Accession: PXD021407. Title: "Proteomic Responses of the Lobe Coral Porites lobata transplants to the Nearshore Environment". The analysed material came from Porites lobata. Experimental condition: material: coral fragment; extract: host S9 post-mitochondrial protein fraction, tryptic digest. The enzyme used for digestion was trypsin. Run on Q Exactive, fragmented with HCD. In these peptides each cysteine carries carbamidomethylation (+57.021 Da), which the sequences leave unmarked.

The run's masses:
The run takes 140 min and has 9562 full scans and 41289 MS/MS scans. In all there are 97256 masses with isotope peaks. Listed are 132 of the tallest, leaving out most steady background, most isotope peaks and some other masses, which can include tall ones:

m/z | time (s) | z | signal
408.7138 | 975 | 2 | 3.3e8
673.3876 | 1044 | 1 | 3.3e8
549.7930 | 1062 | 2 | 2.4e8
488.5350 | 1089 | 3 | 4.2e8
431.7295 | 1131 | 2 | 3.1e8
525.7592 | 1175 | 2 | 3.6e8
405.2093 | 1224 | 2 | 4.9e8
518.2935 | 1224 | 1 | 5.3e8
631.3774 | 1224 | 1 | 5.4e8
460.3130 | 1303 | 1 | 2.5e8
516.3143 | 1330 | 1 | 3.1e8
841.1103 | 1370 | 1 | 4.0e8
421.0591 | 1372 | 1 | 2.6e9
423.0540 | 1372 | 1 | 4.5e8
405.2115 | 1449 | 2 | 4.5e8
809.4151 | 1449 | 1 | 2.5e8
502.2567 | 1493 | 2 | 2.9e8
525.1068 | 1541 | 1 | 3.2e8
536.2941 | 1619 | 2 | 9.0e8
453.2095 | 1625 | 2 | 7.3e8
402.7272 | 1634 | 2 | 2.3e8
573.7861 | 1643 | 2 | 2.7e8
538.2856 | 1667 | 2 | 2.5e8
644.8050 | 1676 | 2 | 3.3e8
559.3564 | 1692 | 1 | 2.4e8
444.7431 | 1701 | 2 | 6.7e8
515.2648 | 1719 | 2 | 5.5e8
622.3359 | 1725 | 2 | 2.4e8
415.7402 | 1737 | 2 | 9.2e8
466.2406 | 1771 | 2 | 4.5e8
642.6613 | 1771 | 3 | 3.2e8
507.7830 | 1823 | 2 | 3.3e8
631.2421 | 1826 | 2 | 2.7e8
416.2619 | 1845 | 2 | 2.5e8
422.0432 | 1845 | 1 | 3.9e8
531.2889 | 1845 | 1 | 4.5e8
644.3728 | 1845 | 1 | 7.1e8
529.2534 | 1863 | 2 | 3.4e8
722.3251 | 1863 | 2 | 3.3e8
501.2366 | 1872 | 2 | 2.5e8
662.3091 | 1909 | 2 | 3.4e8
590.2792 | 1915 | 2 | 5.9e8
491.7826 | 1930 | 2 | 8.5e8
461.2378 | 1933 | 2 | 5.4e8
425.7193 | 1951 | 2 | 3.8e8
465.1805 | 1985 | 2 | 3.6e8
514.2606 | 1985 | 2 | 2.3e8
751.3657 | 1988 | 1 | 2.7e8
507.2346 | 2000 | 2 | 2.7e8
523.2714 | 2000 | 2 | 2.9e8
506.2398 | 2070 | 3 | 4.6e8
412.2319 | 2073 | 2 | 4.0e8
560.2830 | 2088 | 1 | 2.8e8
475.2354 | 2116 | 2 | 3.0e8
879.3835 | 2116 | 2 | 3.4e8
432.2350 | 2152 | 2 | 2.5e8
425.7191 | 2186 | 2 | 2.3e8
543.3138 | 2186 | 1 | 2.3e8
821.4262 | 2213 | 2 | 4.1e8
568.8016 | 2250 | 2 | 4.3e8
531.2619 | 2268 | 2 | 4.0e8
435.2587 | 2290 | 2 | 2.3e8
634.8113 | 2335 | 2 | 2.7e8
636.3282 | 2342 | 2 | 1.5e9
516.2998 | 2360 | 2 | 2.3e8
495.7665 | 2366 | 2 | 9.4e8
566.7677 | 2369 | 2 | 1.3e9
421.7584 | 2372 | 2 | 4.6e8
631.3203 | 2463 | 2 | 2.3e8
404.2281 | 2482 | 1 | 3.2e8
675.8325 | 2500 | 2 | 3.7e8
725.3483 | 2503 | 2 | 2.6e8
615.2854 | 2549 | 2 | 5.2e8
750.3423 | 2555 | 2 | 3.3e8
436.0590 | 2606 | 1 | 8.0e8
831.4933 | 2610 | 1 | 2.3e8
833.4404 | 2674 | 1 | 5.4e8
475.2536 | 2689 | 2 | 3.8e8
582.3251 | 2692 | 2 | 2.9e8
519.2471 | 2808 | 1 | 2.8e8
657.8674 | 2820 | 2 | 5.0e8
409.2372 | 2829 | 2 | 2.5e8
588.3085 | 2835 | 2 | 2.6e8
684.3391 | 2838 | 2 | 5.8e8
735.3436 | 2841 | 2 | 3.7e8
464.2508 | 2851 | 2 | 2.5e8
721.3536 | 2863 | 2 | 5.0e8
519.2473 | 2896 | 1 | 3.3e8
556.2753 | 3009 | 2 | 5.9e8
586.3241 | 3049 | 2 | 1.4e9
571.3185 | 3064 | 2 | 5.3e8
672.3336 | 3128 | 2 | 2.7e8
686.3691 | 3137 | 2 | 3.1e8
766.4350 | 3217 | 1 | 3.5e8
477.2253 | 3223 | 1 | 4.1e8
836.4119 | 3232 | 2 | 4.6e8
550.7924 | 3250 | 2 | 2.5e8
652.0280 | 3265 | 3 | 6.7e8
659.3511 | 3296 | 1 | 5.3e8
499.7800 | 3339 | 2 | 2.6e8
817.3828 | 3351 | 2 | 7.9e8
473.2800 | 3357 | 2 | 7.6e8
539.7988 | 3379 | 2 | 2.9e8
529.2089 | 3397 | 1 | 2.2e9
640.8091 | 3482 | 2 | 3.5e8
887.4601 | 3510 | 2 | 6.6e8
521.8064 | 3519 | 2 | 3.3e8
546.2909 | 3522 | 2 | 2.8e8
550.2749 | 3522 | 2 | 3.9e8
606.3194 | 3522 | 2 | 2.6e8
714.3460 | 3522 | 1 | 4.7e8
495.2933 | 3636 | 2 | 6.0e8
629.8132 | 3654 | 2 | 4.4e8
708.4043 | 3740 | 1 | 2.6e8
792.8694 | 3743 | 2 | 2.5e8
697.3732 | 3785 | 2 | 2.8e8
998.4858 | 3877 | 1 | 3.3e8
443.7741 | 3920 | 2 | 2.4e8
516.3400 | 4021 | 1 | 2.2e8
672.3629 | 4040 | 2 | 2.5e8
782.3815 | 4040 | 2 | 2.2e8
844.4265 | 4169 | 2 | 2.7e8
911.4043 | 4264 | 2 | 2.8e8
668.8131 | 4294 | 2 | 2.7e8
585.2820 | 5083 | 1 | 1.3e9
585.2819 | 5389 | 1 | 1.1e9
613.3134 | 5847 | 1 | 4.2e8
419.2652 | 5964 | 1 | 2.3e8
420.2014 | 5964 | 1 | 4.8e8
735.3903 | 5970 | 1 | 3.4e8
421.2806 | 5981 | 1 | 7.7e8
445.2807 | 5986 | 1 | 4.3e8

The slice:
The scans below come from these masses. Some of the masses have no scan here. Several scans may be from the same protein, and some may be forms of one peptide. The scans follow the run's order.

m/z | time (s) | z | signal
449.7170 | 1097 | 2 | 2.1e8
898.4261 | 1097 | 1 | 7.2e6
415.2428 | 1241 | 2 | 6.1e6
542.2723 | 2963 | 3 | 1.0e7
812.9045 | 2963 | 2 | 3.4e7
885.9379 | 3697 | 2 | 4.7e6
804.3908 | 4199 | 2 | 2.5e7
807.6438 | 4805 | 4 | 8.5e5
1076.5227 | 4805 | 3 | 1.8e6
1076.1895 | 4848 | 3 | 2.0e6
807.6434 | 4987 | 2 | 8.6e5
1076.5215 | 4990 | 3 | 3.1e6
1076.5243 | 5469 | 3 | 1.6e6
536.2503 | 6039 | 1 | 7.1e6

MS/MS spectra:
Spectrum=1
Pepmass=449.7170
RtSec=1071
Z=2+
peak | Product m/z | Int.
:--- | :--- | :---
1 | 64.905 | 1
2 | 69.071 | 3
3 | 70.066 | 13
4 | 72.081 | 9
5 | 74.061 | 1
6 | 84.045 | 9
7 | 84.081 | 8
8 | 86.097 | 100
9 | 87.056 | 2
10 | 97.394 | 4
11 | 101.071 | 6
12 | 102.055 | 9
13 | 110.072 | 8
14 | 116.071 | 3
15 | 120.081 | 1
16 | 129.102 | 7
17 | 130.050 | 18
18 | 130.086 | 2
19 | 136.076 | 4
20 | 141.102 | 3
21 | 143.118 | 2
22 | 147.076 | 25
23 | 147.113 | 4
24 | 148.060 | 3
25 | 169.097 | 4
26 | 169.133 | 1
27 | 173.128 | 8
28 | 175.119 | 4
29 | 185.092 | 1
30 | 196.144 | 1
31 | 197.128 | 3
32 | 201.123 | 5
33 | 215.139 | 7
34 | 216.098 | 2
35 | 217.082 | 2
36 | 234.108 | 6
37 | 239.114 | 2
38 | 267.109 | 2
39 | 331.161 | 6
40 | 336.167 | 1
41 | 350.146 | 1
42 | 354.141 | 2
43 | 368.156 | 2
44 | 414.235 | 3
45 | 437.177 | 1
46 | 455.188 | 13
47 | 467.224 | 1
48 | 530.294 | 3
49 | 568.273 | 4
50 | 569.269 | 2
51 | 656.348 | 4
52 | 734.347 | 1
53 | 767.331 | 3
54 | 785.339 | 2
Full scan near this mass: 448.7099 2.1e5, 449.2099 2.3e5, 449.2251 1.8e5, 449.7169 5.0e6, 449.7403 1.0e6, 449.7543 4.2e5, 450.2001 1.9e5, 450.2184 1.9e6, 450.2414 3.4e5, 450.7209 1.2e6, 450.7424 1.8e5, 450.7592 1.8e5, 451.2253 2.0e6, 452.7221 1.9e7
Peak assignments: 147.076: y1+, 234.108: y2+, 331.161: y3+, 569.269: y5+, 785.339: y7+, 201.123: b2+, 467.224: b4+, 568.273: b5+, 130.050: y1-NH3+, 216.098: y2-H2O+, 217.082: y2-NH3+, 767.331: y7-H2O+, 734.347: b7-H2O+, 173.128: a2+, 185.092: PS internal, 239.114: HT internal, 267.109: EH internal, 336.167: HTP internal, 350.146: EHT-H2O internal, 354.141: SEH internal, 368.156: EHT internal, 455.188: SEHT internal, 70.066: immonium P, 74.061: immonium T, 84.045: immonium E-H2O, 86.097: immonium L/I, 101.071: immonium Q, 102.055: immonium E, 110.072: immonium H
Peptide: ISEHTPSQ (99%)

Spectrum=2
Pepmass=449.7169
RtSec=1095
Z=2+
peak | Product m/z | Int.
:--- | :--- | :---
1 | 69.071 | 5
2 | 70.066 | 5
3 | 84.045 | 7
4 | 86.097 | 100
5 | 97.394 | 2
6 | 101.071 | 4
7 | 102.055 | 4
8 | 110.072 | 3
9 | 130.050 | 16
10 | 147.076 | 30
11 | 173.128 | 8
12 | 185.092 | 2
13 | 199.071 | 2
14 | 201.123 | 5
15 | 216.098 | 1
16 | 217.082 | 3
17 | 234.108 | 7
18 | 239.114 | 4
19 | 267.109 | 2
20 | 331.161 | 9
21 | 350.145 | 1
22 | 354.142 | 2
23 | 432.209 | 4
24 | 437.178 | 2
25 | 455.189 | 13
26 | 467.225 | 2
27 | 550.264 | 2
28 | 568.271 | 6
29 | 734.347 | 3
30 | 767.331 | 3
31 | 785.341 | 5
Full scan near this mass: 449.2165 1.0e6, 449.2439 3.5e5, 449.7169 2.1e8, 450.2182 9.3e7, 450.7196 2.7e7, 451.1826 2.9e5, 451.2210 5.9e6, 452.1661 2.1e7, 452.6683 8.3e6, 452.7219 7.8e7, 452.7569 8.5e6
Same precursor as scan 1 and at about the same time. Recurring here: scan 1's b2+, b4+, b5+, y1+, y2+, y3+ and y7+.
Peak assignments: 147.076: y1+, 234.108: y2+, 331.161: y3+, 432.209: y4+, 785.341: y7+, 201.123: b2+, 467.225: b4+, 568.271: b5+, 130.050: y1-NH3+, 216.098: y2-H2O+, 217.082: y2-NH3+, 767.331: y7-H2O+, 550.264: b5-H2O+, 734.347: b7-H2O+, 173.128: a2+, 185.092: PS internal, 239.114: HT internal, 267.109: EH internal, 354.142: SEH internal, 455.189: SEHT internal, 70.066: immonium P, 84.045: immonium E-H2O, 86.097: immonium L/I, 101.071: immonium Q, 102.055: immonium E, 110.072: immonium H
Peptide: ISEHTPSQ (99%)

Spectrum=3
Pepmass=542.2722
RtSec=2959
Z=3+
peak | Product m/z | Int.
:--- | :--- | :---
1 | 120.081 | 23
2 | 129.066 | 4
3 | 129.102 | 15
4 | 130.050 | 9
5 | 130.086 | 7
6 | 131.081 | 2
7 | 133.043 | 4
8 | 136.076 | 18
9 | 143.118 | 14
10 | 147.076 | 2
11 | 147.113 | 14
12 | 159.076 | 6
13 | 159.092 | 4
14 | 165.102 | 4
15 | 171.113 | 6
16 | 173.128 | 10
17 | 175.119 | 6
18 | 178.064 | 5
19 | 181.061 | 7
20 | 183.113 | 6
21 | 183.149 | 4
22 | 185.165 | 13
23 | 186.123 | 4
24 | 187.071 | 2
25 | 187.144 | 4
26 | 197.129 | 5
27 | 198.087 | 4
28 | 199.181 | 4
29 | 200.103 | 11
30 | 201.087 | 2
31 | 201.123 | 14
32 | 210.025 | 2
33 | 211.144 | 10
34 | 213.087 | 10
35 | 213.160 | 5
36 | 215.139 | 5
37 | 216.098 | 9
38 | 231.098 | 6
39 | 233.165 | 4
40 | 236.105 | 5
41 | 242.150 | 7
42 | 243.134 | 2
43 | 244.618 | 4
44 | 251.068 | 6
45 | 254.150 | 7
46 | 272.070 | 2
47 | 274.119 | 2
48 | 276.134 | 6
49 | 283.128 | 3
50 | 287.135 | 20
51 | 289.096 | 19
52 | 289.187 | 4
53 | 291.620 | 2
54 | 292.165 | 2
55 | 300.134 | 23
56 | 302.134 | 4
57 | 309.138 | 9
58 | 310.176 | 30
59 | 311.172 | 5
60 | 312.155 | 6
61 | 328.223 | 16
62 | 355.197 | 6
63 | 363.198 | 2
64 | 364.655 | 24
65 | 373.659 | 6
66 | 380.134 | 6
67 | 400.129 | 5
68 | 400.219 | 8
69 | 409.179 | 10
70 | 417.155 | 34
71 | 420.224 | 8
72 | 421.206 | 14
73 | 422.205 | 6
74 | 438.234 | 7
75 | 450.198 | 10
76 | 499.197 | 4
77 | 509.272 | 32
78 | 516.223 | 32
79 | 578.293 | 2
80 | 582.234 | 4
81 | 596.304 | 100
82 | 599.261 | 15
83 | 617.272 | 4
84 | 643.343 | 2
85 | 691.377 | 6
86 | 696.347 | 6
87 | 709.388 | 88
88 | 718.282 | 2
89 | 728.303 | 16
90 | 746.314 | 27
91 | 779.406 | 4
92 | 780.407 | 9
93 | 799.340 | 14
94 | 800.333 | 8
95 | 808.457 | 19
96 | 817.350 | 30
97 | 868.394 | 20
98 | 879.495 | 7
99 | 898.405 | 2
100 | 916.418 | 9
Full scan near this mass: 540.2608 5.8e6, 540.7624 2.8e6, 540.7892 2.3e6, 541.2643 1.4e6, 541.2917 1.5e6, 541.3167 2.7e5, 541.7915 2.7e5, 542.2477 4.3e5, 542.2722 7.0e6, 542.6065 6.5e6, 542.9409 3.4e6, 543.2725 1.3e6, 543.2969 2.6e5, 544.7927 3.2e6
Peak assignments: 147.113: y1+, 310.176: y2+, 438.234: y3+, 509.272: y4+, 596.304: y5+, 709.388: y6+, 355.197: y6++, 808.457: y7+, 879.495: y8+, 289.096: b2+, 417.155: b3+, 516.223: b4+, 617.272: b5+, 746.314: b6+, 817.350: b7+, 916.418: b8+, 129.102: y1-H2O+, 130.086: y1-NH3+, 292.165: y2-H2O+, 147.076: y2-NH3++, 420.224: y3-H2O+, 421.206: y3-NH3+, 578.293: y5-H2O+, 691.377: y6-H2O+, 272.070: b2-NH3+, 400.129: b3-NH3+, 499.197: b4-NH3+, 599.261: b5-H2O+, 728.303: b6-H2O+, 799.340: b7-H2O+, 898.405: b8-H2O+, 133.043: a1+, 131.081: SA-CO internal, 143.118: AV-CO internal, 159.076: SA internal, 171.113: AV internal, 173.128: VT-CO internal, 183.113: VT-H2O internal, 185.165: VL-CO internal, 200.103: AQ internal, 201.087: EA internal, 201.123: VT internal, 213.087: TE-H2O internal, 213.160: VL internal, 231.098: TE internal, 287.135: SAQ internal, 302.134: TEA internal, 400.219: LSAQ internal, 450.198: SAQY internal, 136.076: immonium Y
Peptide: CQQVTEAVLSAQYK (99%)

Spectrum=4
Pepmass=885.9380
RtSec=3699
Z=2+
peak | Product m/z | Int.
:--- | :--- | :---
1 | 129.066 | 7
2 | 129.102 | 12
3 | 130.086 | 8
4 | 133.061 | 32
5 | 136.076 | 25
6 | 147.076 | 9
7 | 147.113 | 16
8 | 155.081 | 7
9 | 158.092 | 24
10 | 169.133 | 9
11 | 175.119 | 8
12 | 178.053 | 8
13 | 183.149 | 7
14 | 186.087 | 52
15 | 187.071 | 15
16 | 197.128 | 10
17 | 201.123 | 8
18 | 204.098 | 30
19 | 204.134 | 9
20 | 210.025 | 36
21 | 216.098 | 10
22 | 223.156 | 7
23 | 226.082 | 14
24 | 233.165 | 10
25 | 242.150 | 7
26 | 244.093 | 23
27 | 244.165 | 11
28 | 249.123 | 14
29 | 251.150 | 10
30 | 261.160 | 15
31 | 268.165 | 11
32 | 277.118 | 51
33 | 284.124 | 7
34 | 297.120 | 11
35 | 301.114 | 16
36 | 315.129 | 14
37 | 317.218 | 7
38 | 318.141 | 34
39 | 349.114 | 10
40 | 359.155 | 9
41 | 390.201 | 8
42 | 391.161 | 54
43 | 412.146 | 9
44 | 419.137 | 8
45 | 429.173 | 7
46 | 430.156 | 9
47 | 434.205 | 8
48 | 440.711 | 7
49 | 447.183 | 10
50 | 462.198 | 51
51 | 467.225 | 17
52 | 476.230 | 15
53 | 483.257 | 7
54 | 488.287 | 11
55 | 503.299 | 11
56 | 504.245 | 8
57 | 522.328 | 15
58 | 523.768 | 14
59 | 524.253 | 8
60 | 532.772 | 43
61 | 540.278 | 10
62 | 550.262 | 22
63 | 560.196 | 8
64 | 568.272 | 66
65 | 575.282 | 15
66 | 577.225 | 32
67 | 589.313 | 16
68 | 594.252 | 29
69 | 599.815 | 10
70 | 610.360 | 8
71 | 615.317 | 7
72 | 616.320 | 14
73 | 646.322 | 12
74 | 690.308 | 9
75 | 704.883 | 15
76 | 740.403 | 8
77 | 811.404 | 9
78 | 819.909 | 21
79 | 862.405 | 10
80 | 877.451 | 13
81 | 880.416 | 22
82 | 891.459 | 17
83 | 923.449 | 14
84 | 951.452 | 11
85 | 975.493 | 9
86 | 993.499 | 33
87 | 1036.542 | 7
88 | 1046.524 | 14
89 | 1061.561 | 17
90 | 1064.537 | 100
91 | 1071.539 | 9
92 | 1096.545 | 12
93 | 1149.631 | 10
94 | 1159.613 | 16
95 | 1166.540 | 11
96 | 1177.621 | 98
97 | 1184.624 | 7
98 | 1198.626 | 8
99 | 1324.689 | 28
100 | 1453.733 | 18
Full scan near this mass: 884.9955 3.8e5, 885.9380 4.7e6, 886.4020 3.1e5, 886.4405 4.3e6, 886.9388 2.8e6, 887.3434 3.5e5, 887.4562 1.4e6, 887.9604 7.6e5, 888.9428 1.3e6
Compared with scan 1, this peptide measures about 872.44 Da heavier. Shared peaks include that scan's b2+, b4+ and b5+.
Peak assignments: 133.061: y1+, 204.098: y2+, 318.141: y3+, 447.183: y4+, 594.252: y5+, 891.459: y8+, 201.123: b2+, 467.225: b4+, 568.272: b5+, 880.416: b8+, 440.711: b8++, 993.499: b9+, 1064.537: b10+, 532.772: b10++, 1177.621: b11+, 589.313: b11++, 1324.689: b12+, 1453.733: b13+, 819.909: b15++, 186.087: y2-H2O+, 187.071: y2-NH3+, 301.114: y3-NH3+, 429.173: y4-H2O+, 430.156: y4-NH3+, 577.225: y5-NH3+, 690.308: y6-NH3+, 550.262: b5-H2O+, 862.405: b8-H2O+, 975.493: b9-H2O+, 1046.524: b10-H2O+, 523.768: b10-H2O++, 1159.613: b11-H2O+, 811.404: b15-NH3++, 540.278: a5+, 1036.542: a10+, 1149.631: a11+, 216.098: SQ internal, 226.082: EN-H2O internal, 233.165: IF-CO internal, 242.150: QL internal, 244.093: EN internal, 249.123: FE-CO internal, 261.160: IF internal, 277.118: FE internal, 297.120: ENA-H2O internal, 315.129: ENA internal, 390.201: IFE internal, 391.161: FEN internal, 462.198: FENA internal, 504.245: IFEN internal, 610.360: PSQLAI internal
Peptide: ISEHTPSQLAIFENAN (99%)

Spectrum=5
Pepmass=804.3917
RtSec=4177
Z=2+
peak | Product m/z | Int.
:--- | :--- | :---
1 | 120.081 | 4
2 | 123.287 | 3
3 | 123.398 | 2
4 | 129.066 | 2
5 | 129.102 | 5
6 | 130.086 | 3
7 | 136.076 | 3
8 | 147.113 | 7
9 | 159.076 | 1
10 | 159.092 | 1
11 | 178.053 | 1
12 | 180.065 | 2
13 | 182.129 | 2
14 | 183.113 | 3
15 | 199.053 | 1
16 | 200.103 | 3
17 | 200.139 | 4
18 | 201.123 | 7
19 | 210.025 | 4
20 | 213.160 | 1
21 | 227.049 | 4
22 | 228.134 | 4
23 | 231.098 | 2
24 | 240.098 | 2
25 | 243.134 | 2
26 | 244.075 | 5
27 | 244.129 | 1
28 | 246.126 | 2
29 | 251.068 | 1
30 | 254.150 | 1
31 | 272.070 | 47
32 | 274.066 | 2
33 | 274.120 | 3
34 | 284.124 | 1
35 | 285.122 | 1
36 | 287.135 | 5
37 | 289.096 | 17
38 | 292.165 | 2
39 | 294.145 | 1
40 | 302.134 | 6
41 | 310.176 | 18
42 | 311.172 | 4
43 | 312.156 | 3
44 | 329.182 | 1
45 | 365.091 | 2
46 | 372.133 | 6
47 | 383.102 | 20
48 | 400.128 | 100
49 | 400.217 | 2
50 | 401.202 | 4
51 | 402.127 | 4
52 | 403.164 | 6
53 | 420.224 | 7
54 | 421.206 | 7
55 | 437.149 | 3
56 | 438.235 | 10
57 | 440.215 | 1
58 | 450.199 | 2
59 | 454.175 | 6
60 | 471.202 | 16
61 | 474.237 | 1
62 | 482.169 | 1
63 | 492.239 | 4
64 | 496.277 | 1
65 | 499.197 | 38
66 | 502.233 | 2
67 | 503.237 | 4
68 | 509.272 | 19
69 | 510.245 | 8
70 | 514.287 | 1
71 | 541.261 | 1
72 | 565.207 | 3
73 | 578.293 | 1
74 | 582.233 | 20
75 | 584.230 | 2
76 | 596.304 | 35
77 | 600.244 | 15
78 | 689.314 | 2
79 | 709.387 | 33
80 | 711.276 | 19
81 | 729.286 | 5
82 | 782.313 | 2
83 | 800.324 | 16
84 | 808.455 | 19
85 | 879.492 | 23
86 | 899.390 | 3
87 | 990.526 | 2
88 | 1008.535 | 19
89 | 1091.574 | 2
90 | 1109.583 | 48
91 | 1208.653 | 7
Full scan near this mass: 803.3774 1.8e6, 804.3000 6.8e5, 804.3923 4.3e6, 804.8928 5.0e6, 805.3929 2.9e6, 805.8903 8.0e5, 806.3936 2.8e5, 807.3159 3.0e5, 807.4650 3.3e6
Compared with scan 3, this peptide measures about 17.03 Da lighter. Recurring here: scan 3's y1+, y2+, y3+, y4+, y5+, y6+, y7+ and y8+. Moved by the same mass: that scan's b3+ to 400.128, b4+ to 499.197, b5+ to 600.244, b6+ to 729.286, b7+ to 800.324.
Peak assignments: 147.113: y1+, 310.176: y2+, 438.235: y3+, 509.272: y4+, 596.304: y5+, 709.387: y6+, 808.455: y7+, 879.492: y8+, 1008.535: y9+, 1109.583: y10+, 1208.653: y11+, 289.096: b2+, 400.128: b3+, 499.197: b4+, 600.244: b5+, 729.286: b6+, 800.324: b7+, 899.390: b8+, 129.102: y1-H2O+, 130.086: y1-NH3+, 292.165: y2-H2O+, 420.224: y3-H2O+, 421.206: y3-NH3+, 578.293: y5-H2O+, 990.526: y9-H2O+, 1091.574: y10-H2O+, 272.070: b2-NH3+, 383.102: b3-NH3+, 482.169: b4-NH3+, 582.233: b5-H2O+, 711.276: b6-H2O+, 782.313: b7-H2O+, 372.133: a3+, 471.202: a4+, 159.076: SA internal, 183.113: VT-H2O internal, 200.103: AQ internal, 201.123: VT internal, 213.160: VL internal, 231.098: TE internal, 240.098: QQ(-nh3) internal, 284.124: TEA-H2O internal, 287.135: SAQ internal, 294.145: Q(-nh3)VT-H2O internal, 302.134: TEA internal, 312.156: Q(-nh3)VT internal, 400.217: LSAQ internal, 401.202: VTEA internal, 440.215: QQ(-nh3)VT internal, 450.199: SAQY internal, 136.076: immonium Y
Peptide: CQQ(-nh3)VTEAVLSAQYK (70%); else CQ(-nh3)QVTEAVLSAQYK (5%)
The site of the modification is ambiguous.

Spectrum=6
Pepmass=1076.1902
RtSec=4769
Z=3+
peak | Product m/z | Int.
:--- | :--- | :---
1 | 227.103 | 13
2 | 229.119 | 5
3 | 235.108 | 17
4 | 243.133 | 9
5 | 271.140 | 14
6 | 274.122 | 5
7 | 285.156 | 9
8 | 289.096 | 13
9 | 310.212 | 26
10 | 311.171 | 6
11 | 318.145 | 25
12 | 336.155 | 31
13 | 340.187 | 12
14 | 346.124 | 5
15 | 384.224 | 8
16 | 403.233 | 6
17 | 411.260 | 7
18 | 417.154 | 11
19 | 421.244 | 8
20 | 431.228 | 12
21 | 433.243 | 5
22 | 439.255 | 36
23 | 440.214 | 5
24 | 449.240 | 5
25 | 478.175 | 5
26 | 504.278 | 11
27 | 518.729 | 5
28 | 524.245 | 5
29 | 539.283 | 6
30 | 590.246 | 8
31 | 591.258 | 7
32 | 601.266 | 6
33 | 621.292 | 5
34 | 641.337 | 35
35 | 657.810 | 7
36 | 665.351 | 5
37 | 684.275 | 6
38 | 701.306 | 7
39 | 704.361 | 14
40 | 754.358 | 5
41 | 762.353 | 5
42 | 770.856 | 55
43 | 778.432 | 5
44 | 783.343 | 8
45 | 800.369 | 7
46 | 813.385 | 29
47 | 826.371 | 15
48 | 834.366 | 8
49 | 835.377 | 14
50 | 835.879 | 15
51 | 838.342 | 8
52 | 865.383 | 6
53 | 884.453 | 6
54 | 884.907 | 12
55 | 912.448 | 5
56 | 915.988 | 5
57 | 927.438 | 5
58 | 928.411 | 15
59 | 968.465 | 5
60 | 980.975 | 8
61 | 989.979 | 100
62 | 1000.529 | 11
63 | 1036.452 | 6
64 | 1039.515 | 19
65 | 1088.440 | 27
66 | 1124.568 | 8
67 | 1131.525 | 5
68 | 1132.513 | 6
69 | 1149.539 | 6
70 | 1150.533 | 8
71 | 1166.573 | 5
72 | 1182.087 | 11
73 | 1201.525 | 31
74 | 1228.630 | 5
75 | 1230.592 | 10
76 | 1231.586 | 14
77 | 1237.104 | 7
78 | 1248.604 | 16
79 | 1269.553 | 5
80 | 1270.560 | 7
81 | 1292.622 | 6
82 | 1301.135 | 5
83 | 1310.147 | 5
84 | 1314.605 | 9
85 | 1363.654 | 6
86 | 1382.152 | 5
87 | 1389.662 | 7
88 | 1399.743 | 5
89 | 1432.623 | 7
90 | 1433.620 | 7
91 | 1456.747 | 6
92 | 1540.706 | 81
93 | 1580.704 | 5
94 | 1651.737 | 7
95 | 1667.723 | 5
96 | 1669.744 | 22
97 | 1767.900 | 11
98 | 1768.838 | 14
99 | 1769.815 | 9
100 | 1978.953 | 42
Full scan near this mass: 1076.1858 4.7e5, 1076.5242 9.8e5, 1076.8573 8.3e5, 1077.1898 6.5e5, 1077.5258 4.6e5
Peak assignments: 504.278: y4+, 641.337: y5+, 813.385: y7+, 928.411: y8+, 1088.440: y9+, 1201.525: y10+, 601.266: y10++, 1314.605: y11+, 657.810: y11++, 1540.706: y13+, 770.856: y13++, 1669.744: y14+, 835.377: y14++, 884.907: y15++, 1978.953: y17+, 989.979: y17++, 1039.515: y18++, 1124.568: y20++, 1389.662: y24++, 235.108: b2+, 336.155: b3+, 449.240: b4+, 865.383: b7+, 1036.452: b9+, 1149.539: b10+, 1248.604: b11+, 1651.737: y14-H2O+, 826.371: y14-H2O++, 980.975: y17-H2O++, 1237.104: y22-NH3++, 1301.135: y23-NH3++, 318.145: b3-H2O+, 431.228: b4-H2O+, 591.258: b5-H2O+, 1131.525: b10-H2O+, 1132.513: b10-NH3+, 1230.592: b11-H2O+, 1231.586: b11-NH3+, 421.244: a4+, 227.103: EP internal, 229.119: VE internal, 243.133: EI internal, 274.122: IC internal, 285.156: NGL internal, 289.096: CQ internal, 310.212: LVP internal, 340.187: PEI internal, 384.224: NGLV internal, 417.154: CQQ internal, 439.255: PIVE internal, 665.351: PIVEPE internal, 835.879: y14++ 13C, 1150.533: b10+ 13C
Peptide: YATICQQNGLVPIVEPEILCDGDHSLER (99%)

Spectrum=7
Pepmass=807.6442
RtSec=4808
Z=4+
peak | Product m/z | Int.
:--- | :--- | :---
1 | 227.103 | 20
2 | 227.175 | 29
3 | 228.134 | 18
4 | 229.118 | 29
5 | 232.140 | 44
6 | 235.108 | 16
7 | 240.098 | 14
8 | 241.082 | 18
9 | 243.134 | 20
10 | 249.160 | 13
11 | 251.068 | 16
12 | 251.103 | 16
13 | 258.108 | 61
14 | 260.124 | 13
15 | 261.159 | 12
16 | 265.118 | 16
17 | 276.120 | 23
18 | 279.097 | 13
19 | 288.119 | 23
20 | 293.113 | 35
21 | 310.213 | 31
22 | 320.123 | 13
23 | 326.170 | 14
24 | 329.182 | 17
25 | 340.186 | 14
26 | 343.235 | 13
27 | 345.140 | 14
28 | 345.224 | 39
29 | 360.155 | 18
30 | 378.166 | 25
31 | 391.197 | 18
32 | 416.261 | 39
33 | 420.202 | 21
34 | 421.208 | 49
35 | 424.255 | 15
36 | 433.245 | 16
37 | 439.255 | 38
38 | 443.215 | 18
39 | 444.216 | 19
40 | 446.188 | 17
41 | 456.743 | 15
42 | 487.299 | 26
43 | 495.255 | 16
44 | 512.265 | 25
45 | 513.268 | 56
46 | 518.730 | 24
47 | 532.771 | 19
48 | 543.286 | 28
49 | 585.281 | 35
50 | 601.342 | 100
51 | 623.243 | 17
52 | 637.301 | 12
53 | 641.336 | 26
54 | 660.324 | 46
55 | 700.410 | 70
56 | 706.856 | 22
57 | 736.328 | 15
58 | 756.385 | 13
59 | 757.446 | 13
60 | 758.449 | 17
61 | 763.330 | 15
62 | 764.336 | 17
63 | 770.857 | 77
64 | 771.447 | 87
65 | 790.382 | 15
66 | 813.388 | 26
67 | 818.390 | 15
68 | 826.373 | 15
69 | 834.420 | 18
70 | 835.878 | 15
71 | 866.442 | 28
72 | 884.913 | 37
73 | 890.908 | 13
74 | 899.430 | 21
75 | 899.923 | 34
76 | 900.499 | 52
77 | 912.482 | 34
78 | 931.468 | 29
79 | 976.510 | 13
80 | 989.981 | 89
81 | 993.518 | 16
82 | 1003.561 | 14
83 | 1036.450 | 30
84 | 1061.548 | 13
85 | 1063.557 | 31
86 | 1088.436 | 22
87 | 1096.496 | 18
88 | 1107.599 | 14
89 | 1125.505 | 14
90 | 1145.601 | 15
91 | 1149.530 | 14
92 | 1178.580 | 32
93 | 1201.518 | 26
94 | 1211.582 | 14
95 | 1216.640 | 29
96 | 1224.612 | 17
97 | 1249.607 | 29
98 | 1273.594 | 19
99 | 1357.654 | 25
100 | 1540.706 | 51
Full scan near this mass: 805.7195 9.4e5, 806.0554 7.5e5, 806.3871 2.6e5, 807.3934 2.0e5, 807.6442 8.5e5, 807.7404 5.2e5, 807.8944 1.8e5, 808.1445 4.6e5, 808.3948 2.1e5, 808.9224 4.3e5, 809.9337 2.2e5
Peak assignments: 641.336: y5+, 813.388: y7+, 1088.436: y9+, 1201.518: y10+, 1540.706: y13+, 770.857: y13++, 884.913: y15++, 989.981: y17++, 660.324: y17+++, 235.108: b2+, 1036.450: b9+, 1149.530: b10+, 826.373: y14-H2O++
Peptide: YATICQQNGLVPIVEPEILCDGDHSLER picked at isotope +1 (90%)

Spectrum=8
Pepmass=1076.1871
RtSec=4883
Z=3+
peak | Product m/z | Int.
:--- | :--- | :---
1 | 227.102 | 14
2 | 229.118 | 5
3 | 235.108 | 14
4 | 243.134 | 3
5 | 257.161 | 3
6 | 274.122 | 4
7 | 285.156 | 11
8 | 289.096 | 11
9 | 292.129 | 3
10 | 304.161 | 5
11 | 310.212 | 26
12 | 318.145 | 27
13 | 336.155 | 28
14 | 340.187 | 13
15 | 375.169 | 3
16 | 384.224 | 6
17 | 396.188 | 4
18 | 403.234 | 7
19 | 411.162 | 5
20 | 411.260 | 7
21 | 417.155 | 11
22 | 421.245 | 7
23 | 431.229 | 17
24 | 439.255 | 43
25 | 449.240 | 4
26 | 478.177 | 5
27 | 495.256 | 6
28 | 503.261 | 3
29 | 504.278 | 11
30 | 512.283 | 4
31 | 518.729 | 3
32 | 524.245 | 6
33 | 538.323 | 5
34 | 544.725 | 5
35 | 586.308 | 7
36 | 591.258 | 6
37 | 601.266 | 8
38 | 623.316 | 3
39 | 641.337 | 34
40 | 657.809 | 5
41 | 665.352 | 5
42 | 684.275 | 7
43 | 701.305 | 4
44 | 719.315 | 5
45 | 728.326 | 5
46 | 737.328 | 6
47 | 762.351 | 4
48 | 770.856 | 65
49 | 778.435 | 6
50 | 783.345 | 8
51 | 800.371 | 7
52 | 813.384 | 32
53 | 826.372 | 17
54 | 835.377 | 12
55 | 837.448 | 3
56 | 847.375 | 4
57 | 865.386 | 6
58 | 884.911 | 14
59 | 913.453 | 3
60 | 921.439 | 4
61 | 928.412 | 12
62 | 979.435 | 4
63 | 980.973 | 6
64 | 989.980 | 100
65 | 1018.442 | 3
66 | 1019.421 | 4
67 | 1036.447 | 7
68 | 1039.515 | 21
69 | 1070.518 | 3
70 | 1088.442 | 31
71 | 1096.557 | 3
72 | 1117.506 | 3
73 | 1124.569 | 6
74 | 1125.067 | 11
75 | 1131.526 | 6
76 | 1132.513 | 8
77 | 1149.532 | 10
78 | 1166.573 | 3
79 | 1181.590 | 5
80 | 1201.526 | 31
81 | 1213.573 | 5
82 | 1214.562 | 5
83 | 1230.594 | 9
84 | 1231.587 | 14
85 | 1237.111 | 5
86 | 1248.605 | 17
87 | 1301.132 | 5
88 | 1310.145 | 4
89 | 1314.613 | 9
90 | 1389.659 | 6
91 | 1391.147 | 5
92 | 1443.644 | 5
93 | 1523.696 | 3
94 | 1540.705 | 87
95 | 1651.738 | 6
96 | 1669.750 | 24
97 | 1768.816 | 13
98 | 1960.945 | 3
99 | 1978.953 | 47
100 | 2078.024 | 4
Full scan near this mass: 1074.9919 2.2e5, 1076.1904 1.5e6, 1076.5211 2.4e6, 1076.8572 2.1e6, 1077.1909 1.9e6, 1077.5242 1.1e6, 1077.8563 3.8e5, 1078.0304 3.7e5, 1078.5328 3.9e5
The same precursor as scan 6, but 2 min later. Shared peaks include that scan's y14+, y14++, y15++, y17+, y17++, y18++, y20++ and y24++.
Peak assignments: 304.161: y2+, 504.278: y4+, 641.337: y5+, 813.384: y7+, 928.412: y8+, 1088.442: y9+, 544.725: y9++, 1201.526: y10+, 601.266: y10++, 1314.613: y11+, 657.809: y11++, 1443.644: y12+, 1540.705: y13+, 770.856: y13++, 1669.750: y14+, 835.377: y14++, 1768.816: y15+, 884.911: y15++, 1978.953: y17+, 989.980: y17++, 2078.024: y18+, 1039.515: y18++, 1124.569: y20++, 1181.590: y21++, 1389.659: y24++, 235.108: b2+, 336.155: b3+, 449.240: b4+, 737.328: b6+, 865.386: b7+, 979.435: b8+, 1036.447: b9+, 1149.532: b10+, 1248.605: b11+, 1651.738: y14-H2O+, 826.372: y14-H2O++, 1960.945: y17-H2O+, 980.973: y17-H2O++, 1237.111: y22-NH3++, 1301.132: y23-NH3++, 318.145: b3-H2O+, 431.229: b4-H2O+, 591.258: b5-H2O+, 719.315: b6-H2O+, 847.375: b7-H2O+, 1018.442: b9-H2O+, 1019.421: b9-NH3+, 1131.526: b10-H2O+, 1132.513: b10-NH3+, 1230.594: b11-H2O+, 1231.587: b11-NH3+, 421.245: a4+, 1070.518: p-NH3+++, 227.102: EP internal, 229.118: VE internal, 243.134: EI internal, 274.122: IC internal, 285.156: NGL internal, 289.096: CQ internal, 310.212: LVP internal, 340.187: PEI internal, 375.169: TIC internal, 384.224: NGLV internal, 417.155: CQQ internal, 439.255: PIVE internal, 665.352: PIVEPE internal, 728.326: PEILCD internal, 1125.067: y20++ 13C
Peptide: YATICQQNGLVPIVEPEILCDGDHSLER (99%)

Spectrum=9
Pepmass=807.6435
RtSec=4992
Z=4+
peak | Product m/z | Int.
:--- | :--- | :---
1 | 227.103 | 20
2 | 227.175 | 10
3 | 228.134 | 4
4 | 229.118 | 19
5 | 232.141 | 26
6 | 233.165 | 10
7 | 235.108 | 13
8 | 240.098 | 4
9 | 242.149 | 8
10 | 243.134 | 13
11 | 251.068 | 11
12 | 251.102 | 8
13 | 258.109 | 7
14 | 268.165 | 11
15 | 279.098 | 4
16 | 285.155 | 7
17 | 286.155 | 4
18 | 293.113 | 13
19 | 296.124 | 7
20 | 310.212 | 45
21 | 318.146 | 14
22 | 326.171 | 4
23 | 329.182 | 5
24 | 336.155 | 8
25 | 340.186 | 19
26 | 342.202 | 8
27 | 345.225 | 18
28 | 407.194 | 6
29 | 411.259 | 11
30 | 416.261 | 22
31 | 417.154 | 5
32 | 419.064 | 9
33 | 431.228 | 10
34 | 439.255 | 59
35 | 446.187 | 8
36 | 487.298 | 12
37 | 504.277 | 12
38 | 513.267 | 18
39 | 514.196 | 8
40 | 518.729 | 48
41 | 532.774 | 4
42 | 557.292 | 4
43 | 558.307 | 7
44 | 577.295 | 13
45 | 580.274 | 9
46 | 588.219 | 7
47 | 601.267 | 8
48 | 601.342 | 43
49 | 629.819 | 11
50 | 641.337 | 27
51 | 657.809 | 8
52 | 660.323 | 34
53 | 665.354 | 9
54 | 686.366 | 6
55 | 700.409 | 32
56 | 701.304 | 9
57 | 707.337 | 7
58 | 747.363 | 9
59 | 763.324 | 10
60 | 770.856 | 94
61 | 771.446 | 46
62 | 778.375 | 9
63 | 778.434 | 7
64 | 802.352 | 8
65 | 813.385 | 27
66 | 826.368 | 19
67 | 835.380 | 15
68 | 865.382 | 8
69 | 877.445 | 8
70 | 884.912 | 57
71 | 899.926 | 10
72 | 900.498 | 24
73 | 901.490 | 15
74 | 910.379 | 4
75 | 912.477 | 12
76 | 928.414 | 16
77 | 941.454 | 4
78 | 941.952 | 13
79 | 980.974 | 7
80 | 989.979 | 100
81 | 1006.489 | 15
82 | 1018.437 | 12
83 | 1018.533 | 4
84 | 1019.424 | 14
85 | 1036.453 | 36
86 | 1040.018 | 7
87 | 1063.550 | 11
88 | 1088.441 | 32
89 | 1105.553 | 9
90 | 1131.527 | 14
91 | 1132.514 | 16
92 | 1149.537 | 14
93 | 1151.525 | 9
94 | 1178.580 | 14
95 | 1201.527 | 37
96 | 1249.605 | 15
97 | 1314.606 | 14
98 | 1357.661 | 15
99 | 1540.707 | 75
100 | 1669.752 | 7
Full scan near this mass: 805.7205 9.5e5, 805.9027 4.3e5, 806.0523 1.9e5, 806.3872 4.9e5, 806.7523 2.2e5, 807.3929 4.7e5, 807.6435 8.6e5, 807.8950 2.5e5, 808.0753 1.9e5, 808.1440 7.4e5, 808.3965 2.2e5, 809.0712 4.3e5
Peak assignments: 504.277: y4+, 641.337: y5+, 813.385: y7+, 407.194: y7++, 928.414: y8+, 1088.441: y9+, 1201.527: y10+, 601.267: y10++, 1314.606: y11+, 657.809: y11++, 1540.707: y13+, 770.856: y13++, 1669.752: y14+, 835.380: y14++, 884.912: y15++, 941.454: y16++, 989.979: y17++, 660.323: y17+++, 235.108: b2+, 336.155: b3+, 865.382: b7+, 1036.453: b9+, 1149.537: b10+, 826.368: y14-H2O++, 980.974: y17-H2O++, 318.146: b3-H2O+, 431.228: b4-H2O+, 1018.437: b9-H2O+, 1019.424: b9-NH3+, 1131.527: b10-H2O+, 1132.514: b10-NH3+, 227.103: EP internal, 227.175: IL internal, 229.118: VE internal, 243.134: EI internal, 285.155: NGL internal, 310.212: LVP internal, 326.171: VEP internal, 340.186: PEI internal, 342.202: IVE internal, 417.154: CQQ internal, 439.255: PIVE internal, 665.354: PIVEPE internal, 941.952: y16++ 13C
Peptide: YATICQQNGLVPIVEPEILCDGDHSLER picked at isotope +1 (99%)

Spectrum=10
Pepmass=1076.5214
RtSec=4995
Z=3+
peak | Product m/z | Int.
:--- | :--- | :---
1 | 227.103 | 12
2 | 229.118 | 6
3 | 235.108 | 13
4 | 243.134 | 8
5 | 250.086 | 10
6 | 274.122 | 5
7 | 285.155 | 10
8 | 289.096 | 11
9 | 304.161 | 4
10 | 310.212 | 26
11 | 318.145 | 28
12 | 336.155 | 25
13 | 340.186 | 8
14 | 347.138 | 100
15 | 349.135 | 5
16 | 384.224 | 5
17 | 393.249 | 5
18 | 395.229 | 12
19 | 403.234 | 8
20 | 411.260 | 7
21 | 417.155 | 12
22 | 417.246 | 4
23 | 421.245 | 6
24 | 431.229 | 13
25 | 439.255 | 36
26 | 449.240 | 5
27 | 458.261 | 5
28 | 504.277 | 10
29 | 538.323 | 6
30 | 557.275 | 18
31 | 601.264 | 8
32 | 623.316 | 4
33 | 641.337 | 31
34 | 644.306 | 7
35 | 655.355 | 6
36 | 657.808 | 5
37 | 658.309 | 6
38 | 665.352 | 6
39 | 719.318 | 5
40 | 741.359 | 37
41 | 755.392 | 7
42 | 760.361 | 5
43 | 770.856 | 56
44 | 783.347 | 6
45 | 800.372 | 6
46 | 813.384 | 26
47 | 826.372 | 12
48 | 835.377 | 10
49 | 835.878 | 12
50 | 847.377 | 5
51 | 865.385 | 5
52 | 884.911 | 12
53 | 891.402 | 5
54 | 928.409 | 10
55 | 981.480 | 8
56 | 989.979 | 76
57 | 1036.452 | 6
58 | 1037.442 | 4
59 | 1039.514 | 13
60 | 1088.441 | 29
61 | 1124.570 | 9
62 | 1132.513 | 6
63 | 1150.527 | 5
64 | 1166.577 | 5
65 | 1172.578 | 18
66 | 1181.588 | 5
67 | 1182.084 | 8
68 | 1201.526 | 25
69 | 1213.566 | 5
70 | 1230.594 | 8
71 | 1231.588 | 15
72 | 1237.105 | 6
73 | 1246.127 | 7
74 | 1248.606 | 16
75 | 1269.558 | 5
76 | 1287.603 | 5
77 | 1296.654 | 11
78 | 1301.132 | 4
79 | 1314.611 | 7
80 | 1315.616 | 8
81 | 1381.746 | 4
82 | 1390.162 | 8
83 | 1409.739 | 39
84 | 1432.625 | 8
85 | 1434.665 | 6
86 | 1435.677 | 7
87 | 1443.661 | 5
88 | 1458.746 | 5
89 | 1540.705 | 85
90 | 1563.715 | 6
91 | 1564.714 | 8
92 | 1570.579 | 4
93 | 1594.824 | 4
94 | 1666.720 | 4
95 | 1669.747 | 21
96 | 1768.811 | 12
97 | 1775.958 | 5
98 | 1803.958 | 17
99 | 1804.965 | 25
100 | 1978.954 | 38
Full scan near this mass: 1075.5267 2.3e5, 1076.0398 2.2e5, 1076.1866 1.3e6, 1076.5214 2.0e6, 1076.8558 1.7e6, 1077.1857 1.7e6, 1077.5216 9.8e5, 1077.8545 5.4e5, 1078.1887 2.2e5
Peak assignments: 304.161: y2+, 417.246: y3+, 504.277: y4+, 641.337: y5+, 813.384: y7+, 928.409: y8+, 1088.441: y9+, 1201.526: y10+, 601.264: y10++, 1314.611: y11+, 657.808: y11++, 1443.661: y12+, 1540.705: y13+, 770.856: y13++, 1669.747: y14+, 835.377: y14++, 1768.811: y15+, 884.911: y15++, 1978.954: y17+, 989.979: y17++, 1039.514: y18++, 1124.570: y20++, 1181.588: y21++, 235.108: b2+, 336.155: b3+, 449.240: b4+, 865.385: b7+, 1036.452: b9+, 1248.606: b11+, 1458.746: b13+, 826.372: y14-H2O++, 1172.578: y21-H2O++, 1237.105: y22-NH3++, 1301.132: y23-NH3++, 318.145: b3-H2O+, 431.229: b4-H2O+, 719.318: b6-H2O+, 847.377: b7-H2O+, 1132.513: b10-NH3+, 1230.594: b11-H2O+, 1231.588: b11-NH3+, 421.245: a4+, 227.103: EP internal, 229.118: VE internal, 243.134: EI internal, 274.122: IC internal, 285.155: NGL internal, 289.096: CQ internal, 310.212: LVP internal, 340.186: PEI internal, 384.224: NGLV internal, 417.155: CQQ internal, 439.255: PIVE internal, 665.352: PIVEPE internal, 658.309: y11++ 13C, 835.878: y14++ 13C, 1182.084: y21++ 13C, 1315.616: y11+ 13C
Peptide: YATICQQNGLVPIVEPEILCDGDHSLER picked at isotope +1 (85%); else YATICQQN(deam)GLVPIVEPEILCDGDHSLER (5%)
Either deamidation, or the instrument picked a heavier isotope.

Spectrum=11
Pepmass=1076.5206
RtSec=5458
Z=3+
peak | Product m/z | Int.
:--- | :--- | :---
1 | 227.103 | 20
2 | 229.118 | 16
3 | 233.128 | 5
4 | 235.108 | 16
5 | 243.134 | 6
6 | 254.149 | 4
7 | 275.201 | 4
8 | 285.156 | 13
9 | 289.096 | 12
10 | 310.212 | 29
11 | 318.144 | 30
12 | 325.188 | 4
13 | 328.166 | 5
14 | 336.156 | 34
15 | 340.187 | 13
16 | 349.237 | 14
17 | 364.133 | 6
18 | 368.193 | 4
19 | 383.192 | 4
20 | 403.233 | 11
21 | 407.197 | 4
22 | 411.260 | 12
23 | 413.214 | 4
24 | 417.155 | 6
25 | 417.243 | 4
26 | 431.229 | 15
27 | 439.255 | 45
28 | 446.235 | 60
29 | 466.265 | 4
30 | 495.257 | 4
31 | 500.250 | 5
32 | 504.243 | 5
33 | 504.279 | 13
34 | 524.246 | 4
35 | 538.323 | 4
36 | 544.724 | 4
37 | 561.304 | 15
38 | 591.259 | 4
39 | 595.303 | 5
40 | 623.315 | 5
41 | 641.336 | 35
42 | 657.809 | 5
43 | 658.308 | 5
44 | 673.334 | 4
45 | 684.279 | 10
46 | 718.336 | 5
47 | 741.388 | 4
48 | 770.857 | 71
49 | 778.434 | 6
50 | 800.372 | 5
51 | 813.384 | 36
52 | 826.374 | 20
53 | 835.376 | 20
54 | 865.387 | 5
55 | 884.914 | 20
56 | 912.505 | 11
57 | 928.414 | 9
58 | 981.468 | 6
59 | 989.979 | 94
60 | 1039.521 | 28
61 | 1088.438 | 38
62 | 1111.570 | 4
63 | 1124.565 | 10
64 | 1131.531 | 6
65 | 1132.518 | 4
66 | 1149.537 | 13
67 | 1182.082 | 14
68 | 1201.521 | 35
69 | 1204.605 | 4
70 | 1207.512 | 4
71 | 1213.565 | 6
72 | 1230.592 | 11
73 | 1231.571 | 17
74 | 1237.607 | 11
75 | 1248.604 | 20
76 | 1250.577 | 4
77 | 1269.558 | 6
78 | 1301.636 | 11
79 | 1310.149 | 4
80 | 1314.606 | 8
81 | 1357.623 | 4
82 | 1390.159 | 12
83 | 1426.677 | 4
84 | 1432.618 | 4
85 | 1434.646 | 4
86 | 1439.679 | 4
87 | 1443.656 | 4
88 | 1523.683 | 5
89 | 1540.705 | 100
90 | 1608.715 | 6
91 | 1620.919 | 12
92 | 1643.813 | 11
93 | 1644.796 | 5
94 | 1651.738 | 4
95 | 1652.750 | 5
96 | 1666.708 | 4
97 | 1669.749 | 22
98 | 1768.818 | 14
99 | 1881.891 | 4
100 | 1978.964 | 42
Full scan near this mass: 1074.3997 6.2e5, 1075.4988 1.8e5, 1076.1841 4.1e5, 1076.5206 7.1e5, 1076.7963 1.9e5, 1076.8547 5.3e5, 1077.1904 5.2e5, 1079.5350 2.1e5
Peak assignments: 417.243: y3+, 504.279: y4+, 641.336: y5+, 813.384: y7+, 407.197: y7++, 928.414: y8+, 1088.438: y9+, 544.724: y9++, 1201.521: y10+, 1314.606: y11+, 657.809: y11++, 1443.656: y12+, 1540.705: y13+, 770.857: y13++, 1669.749: y14+, 835.376: y14++, 1768.818: y15+, 884.914: y15++, 1881.891: y16+, 1978.964: y17+, 989.979: y17++, 1039.521: y18++, 1124.565: y20++, 235.108: b2+, 336.156: b3+, 865.387: b7+, 1149.537: b10+, 1248.604: b11+, 1523.683: y13-NH3+, 1651.738: y14-H2O+, 826.374: y14-H2O++, 981.468: y17-NH3++, 318.144: b3-H2O+, 431.229: b4-H2O+, 591.259: b5-H2O+, 1131.531: b10-H2O+, 1132.518: b10-NH3+, 1230.592: b11-H2O+, 1231.571: b11-NH3+, 227.103: EP internal, 229.118: VE internal, 243.134: EI internal, 285.156: NGL internal, 289.096: CQ internal, 310.212: LVP internal, 340.187: PEI internal, 413.214: QNGL internal, 417.155: CQQ internal, 439.255: PIVE internal, 658.308: y11++ 13C, 1652.750: y14-H2O+ 13C
Peptide: YATICQQNGLVPIVEPEILCDGDHSLER picked at isotope +1 (75%); else YATICQQN(deam)GLVPIVEPEILCDGDHSLER (15%)
Either deamidation, or the instrument picked a heavier isotope.

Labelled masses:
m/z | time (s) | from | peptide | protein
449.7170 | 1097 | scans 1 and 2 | ISEHTPSQ | Fructose-bisphosphate aldolase (A0ABN8NH48)
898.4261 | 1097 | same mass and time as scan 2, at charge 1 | ISEHTPSQ | Fructose-bisphosphate aldolase (A0ABN8NH48)
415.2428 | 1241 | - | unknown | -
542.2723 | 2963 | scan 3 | CQQVTEAVLSAQYK | Fructose-bisphosphate aldolase (A0ABN8NH48)
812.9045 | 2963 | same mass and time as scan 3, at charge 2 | CQQVTEAVLSAQYK | Fructose-bisphosphate aldolase (A0ABN8NH48)
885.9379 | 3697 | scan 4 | ISEHTPSQLAIFENAN | Fructose-bisphosphate aldolase (A0ABN8NH48)
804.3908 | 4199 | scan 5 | CQQ(-nh3)VTEAVLSAQYK (uncertain) | Fructose-bisphosphate aldolase (A0ABN8NH48), if the peptide is right
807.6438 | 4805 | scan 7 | YATICQQNGLVPIVEPEILCDGDHSLER picked at isotope +1 | Fructose-bisphosphate aldolase (A0ABN8NH48)
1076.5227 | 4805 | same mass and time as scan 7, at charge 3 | YATICQQNGLVPIVEPEILCDGDHSLER picked at isotope +1 | Fructose-bisphosphate aldolase (A0ABN8NH48)
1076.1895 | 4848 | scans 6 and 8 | YATICQQNGLVPIVEPEILCDGDHSLER | Fructose-bisphosphate aldolase (A0ABN8NH48)
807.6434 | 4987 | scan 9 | YATICQQNGLVPIVEPEILCDGDHSLER picked at isotope +1 | Fructose-bisphosphate aldolase (A0ABN8NH48)
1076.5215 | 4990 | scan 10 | YATICQQNGLVPIVEPEILCDGDHSLER picked at isotope +1 | Fructose-bisphosphate aldolase (A0ABN8NH48)
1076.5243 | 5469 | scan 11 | YATICQQNGLVPIVEPEILCDGDHSLER picked at isotope +1 (uncertain) | Fructose-bisphosphate aldolase (A0ABN8NH48)
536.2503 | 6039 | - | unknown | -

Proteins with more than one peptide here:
- Scans 1, 2, 3, 4, 6, 7, 8, 9, 10 and 11: 4 peptides of Fructose-bisphosphate aldolase (PLOB_00017641, A0ABN8NH48). These scans cover residues 151-166 and 171-212 of its 359 residues. Scan 5 may belong here too.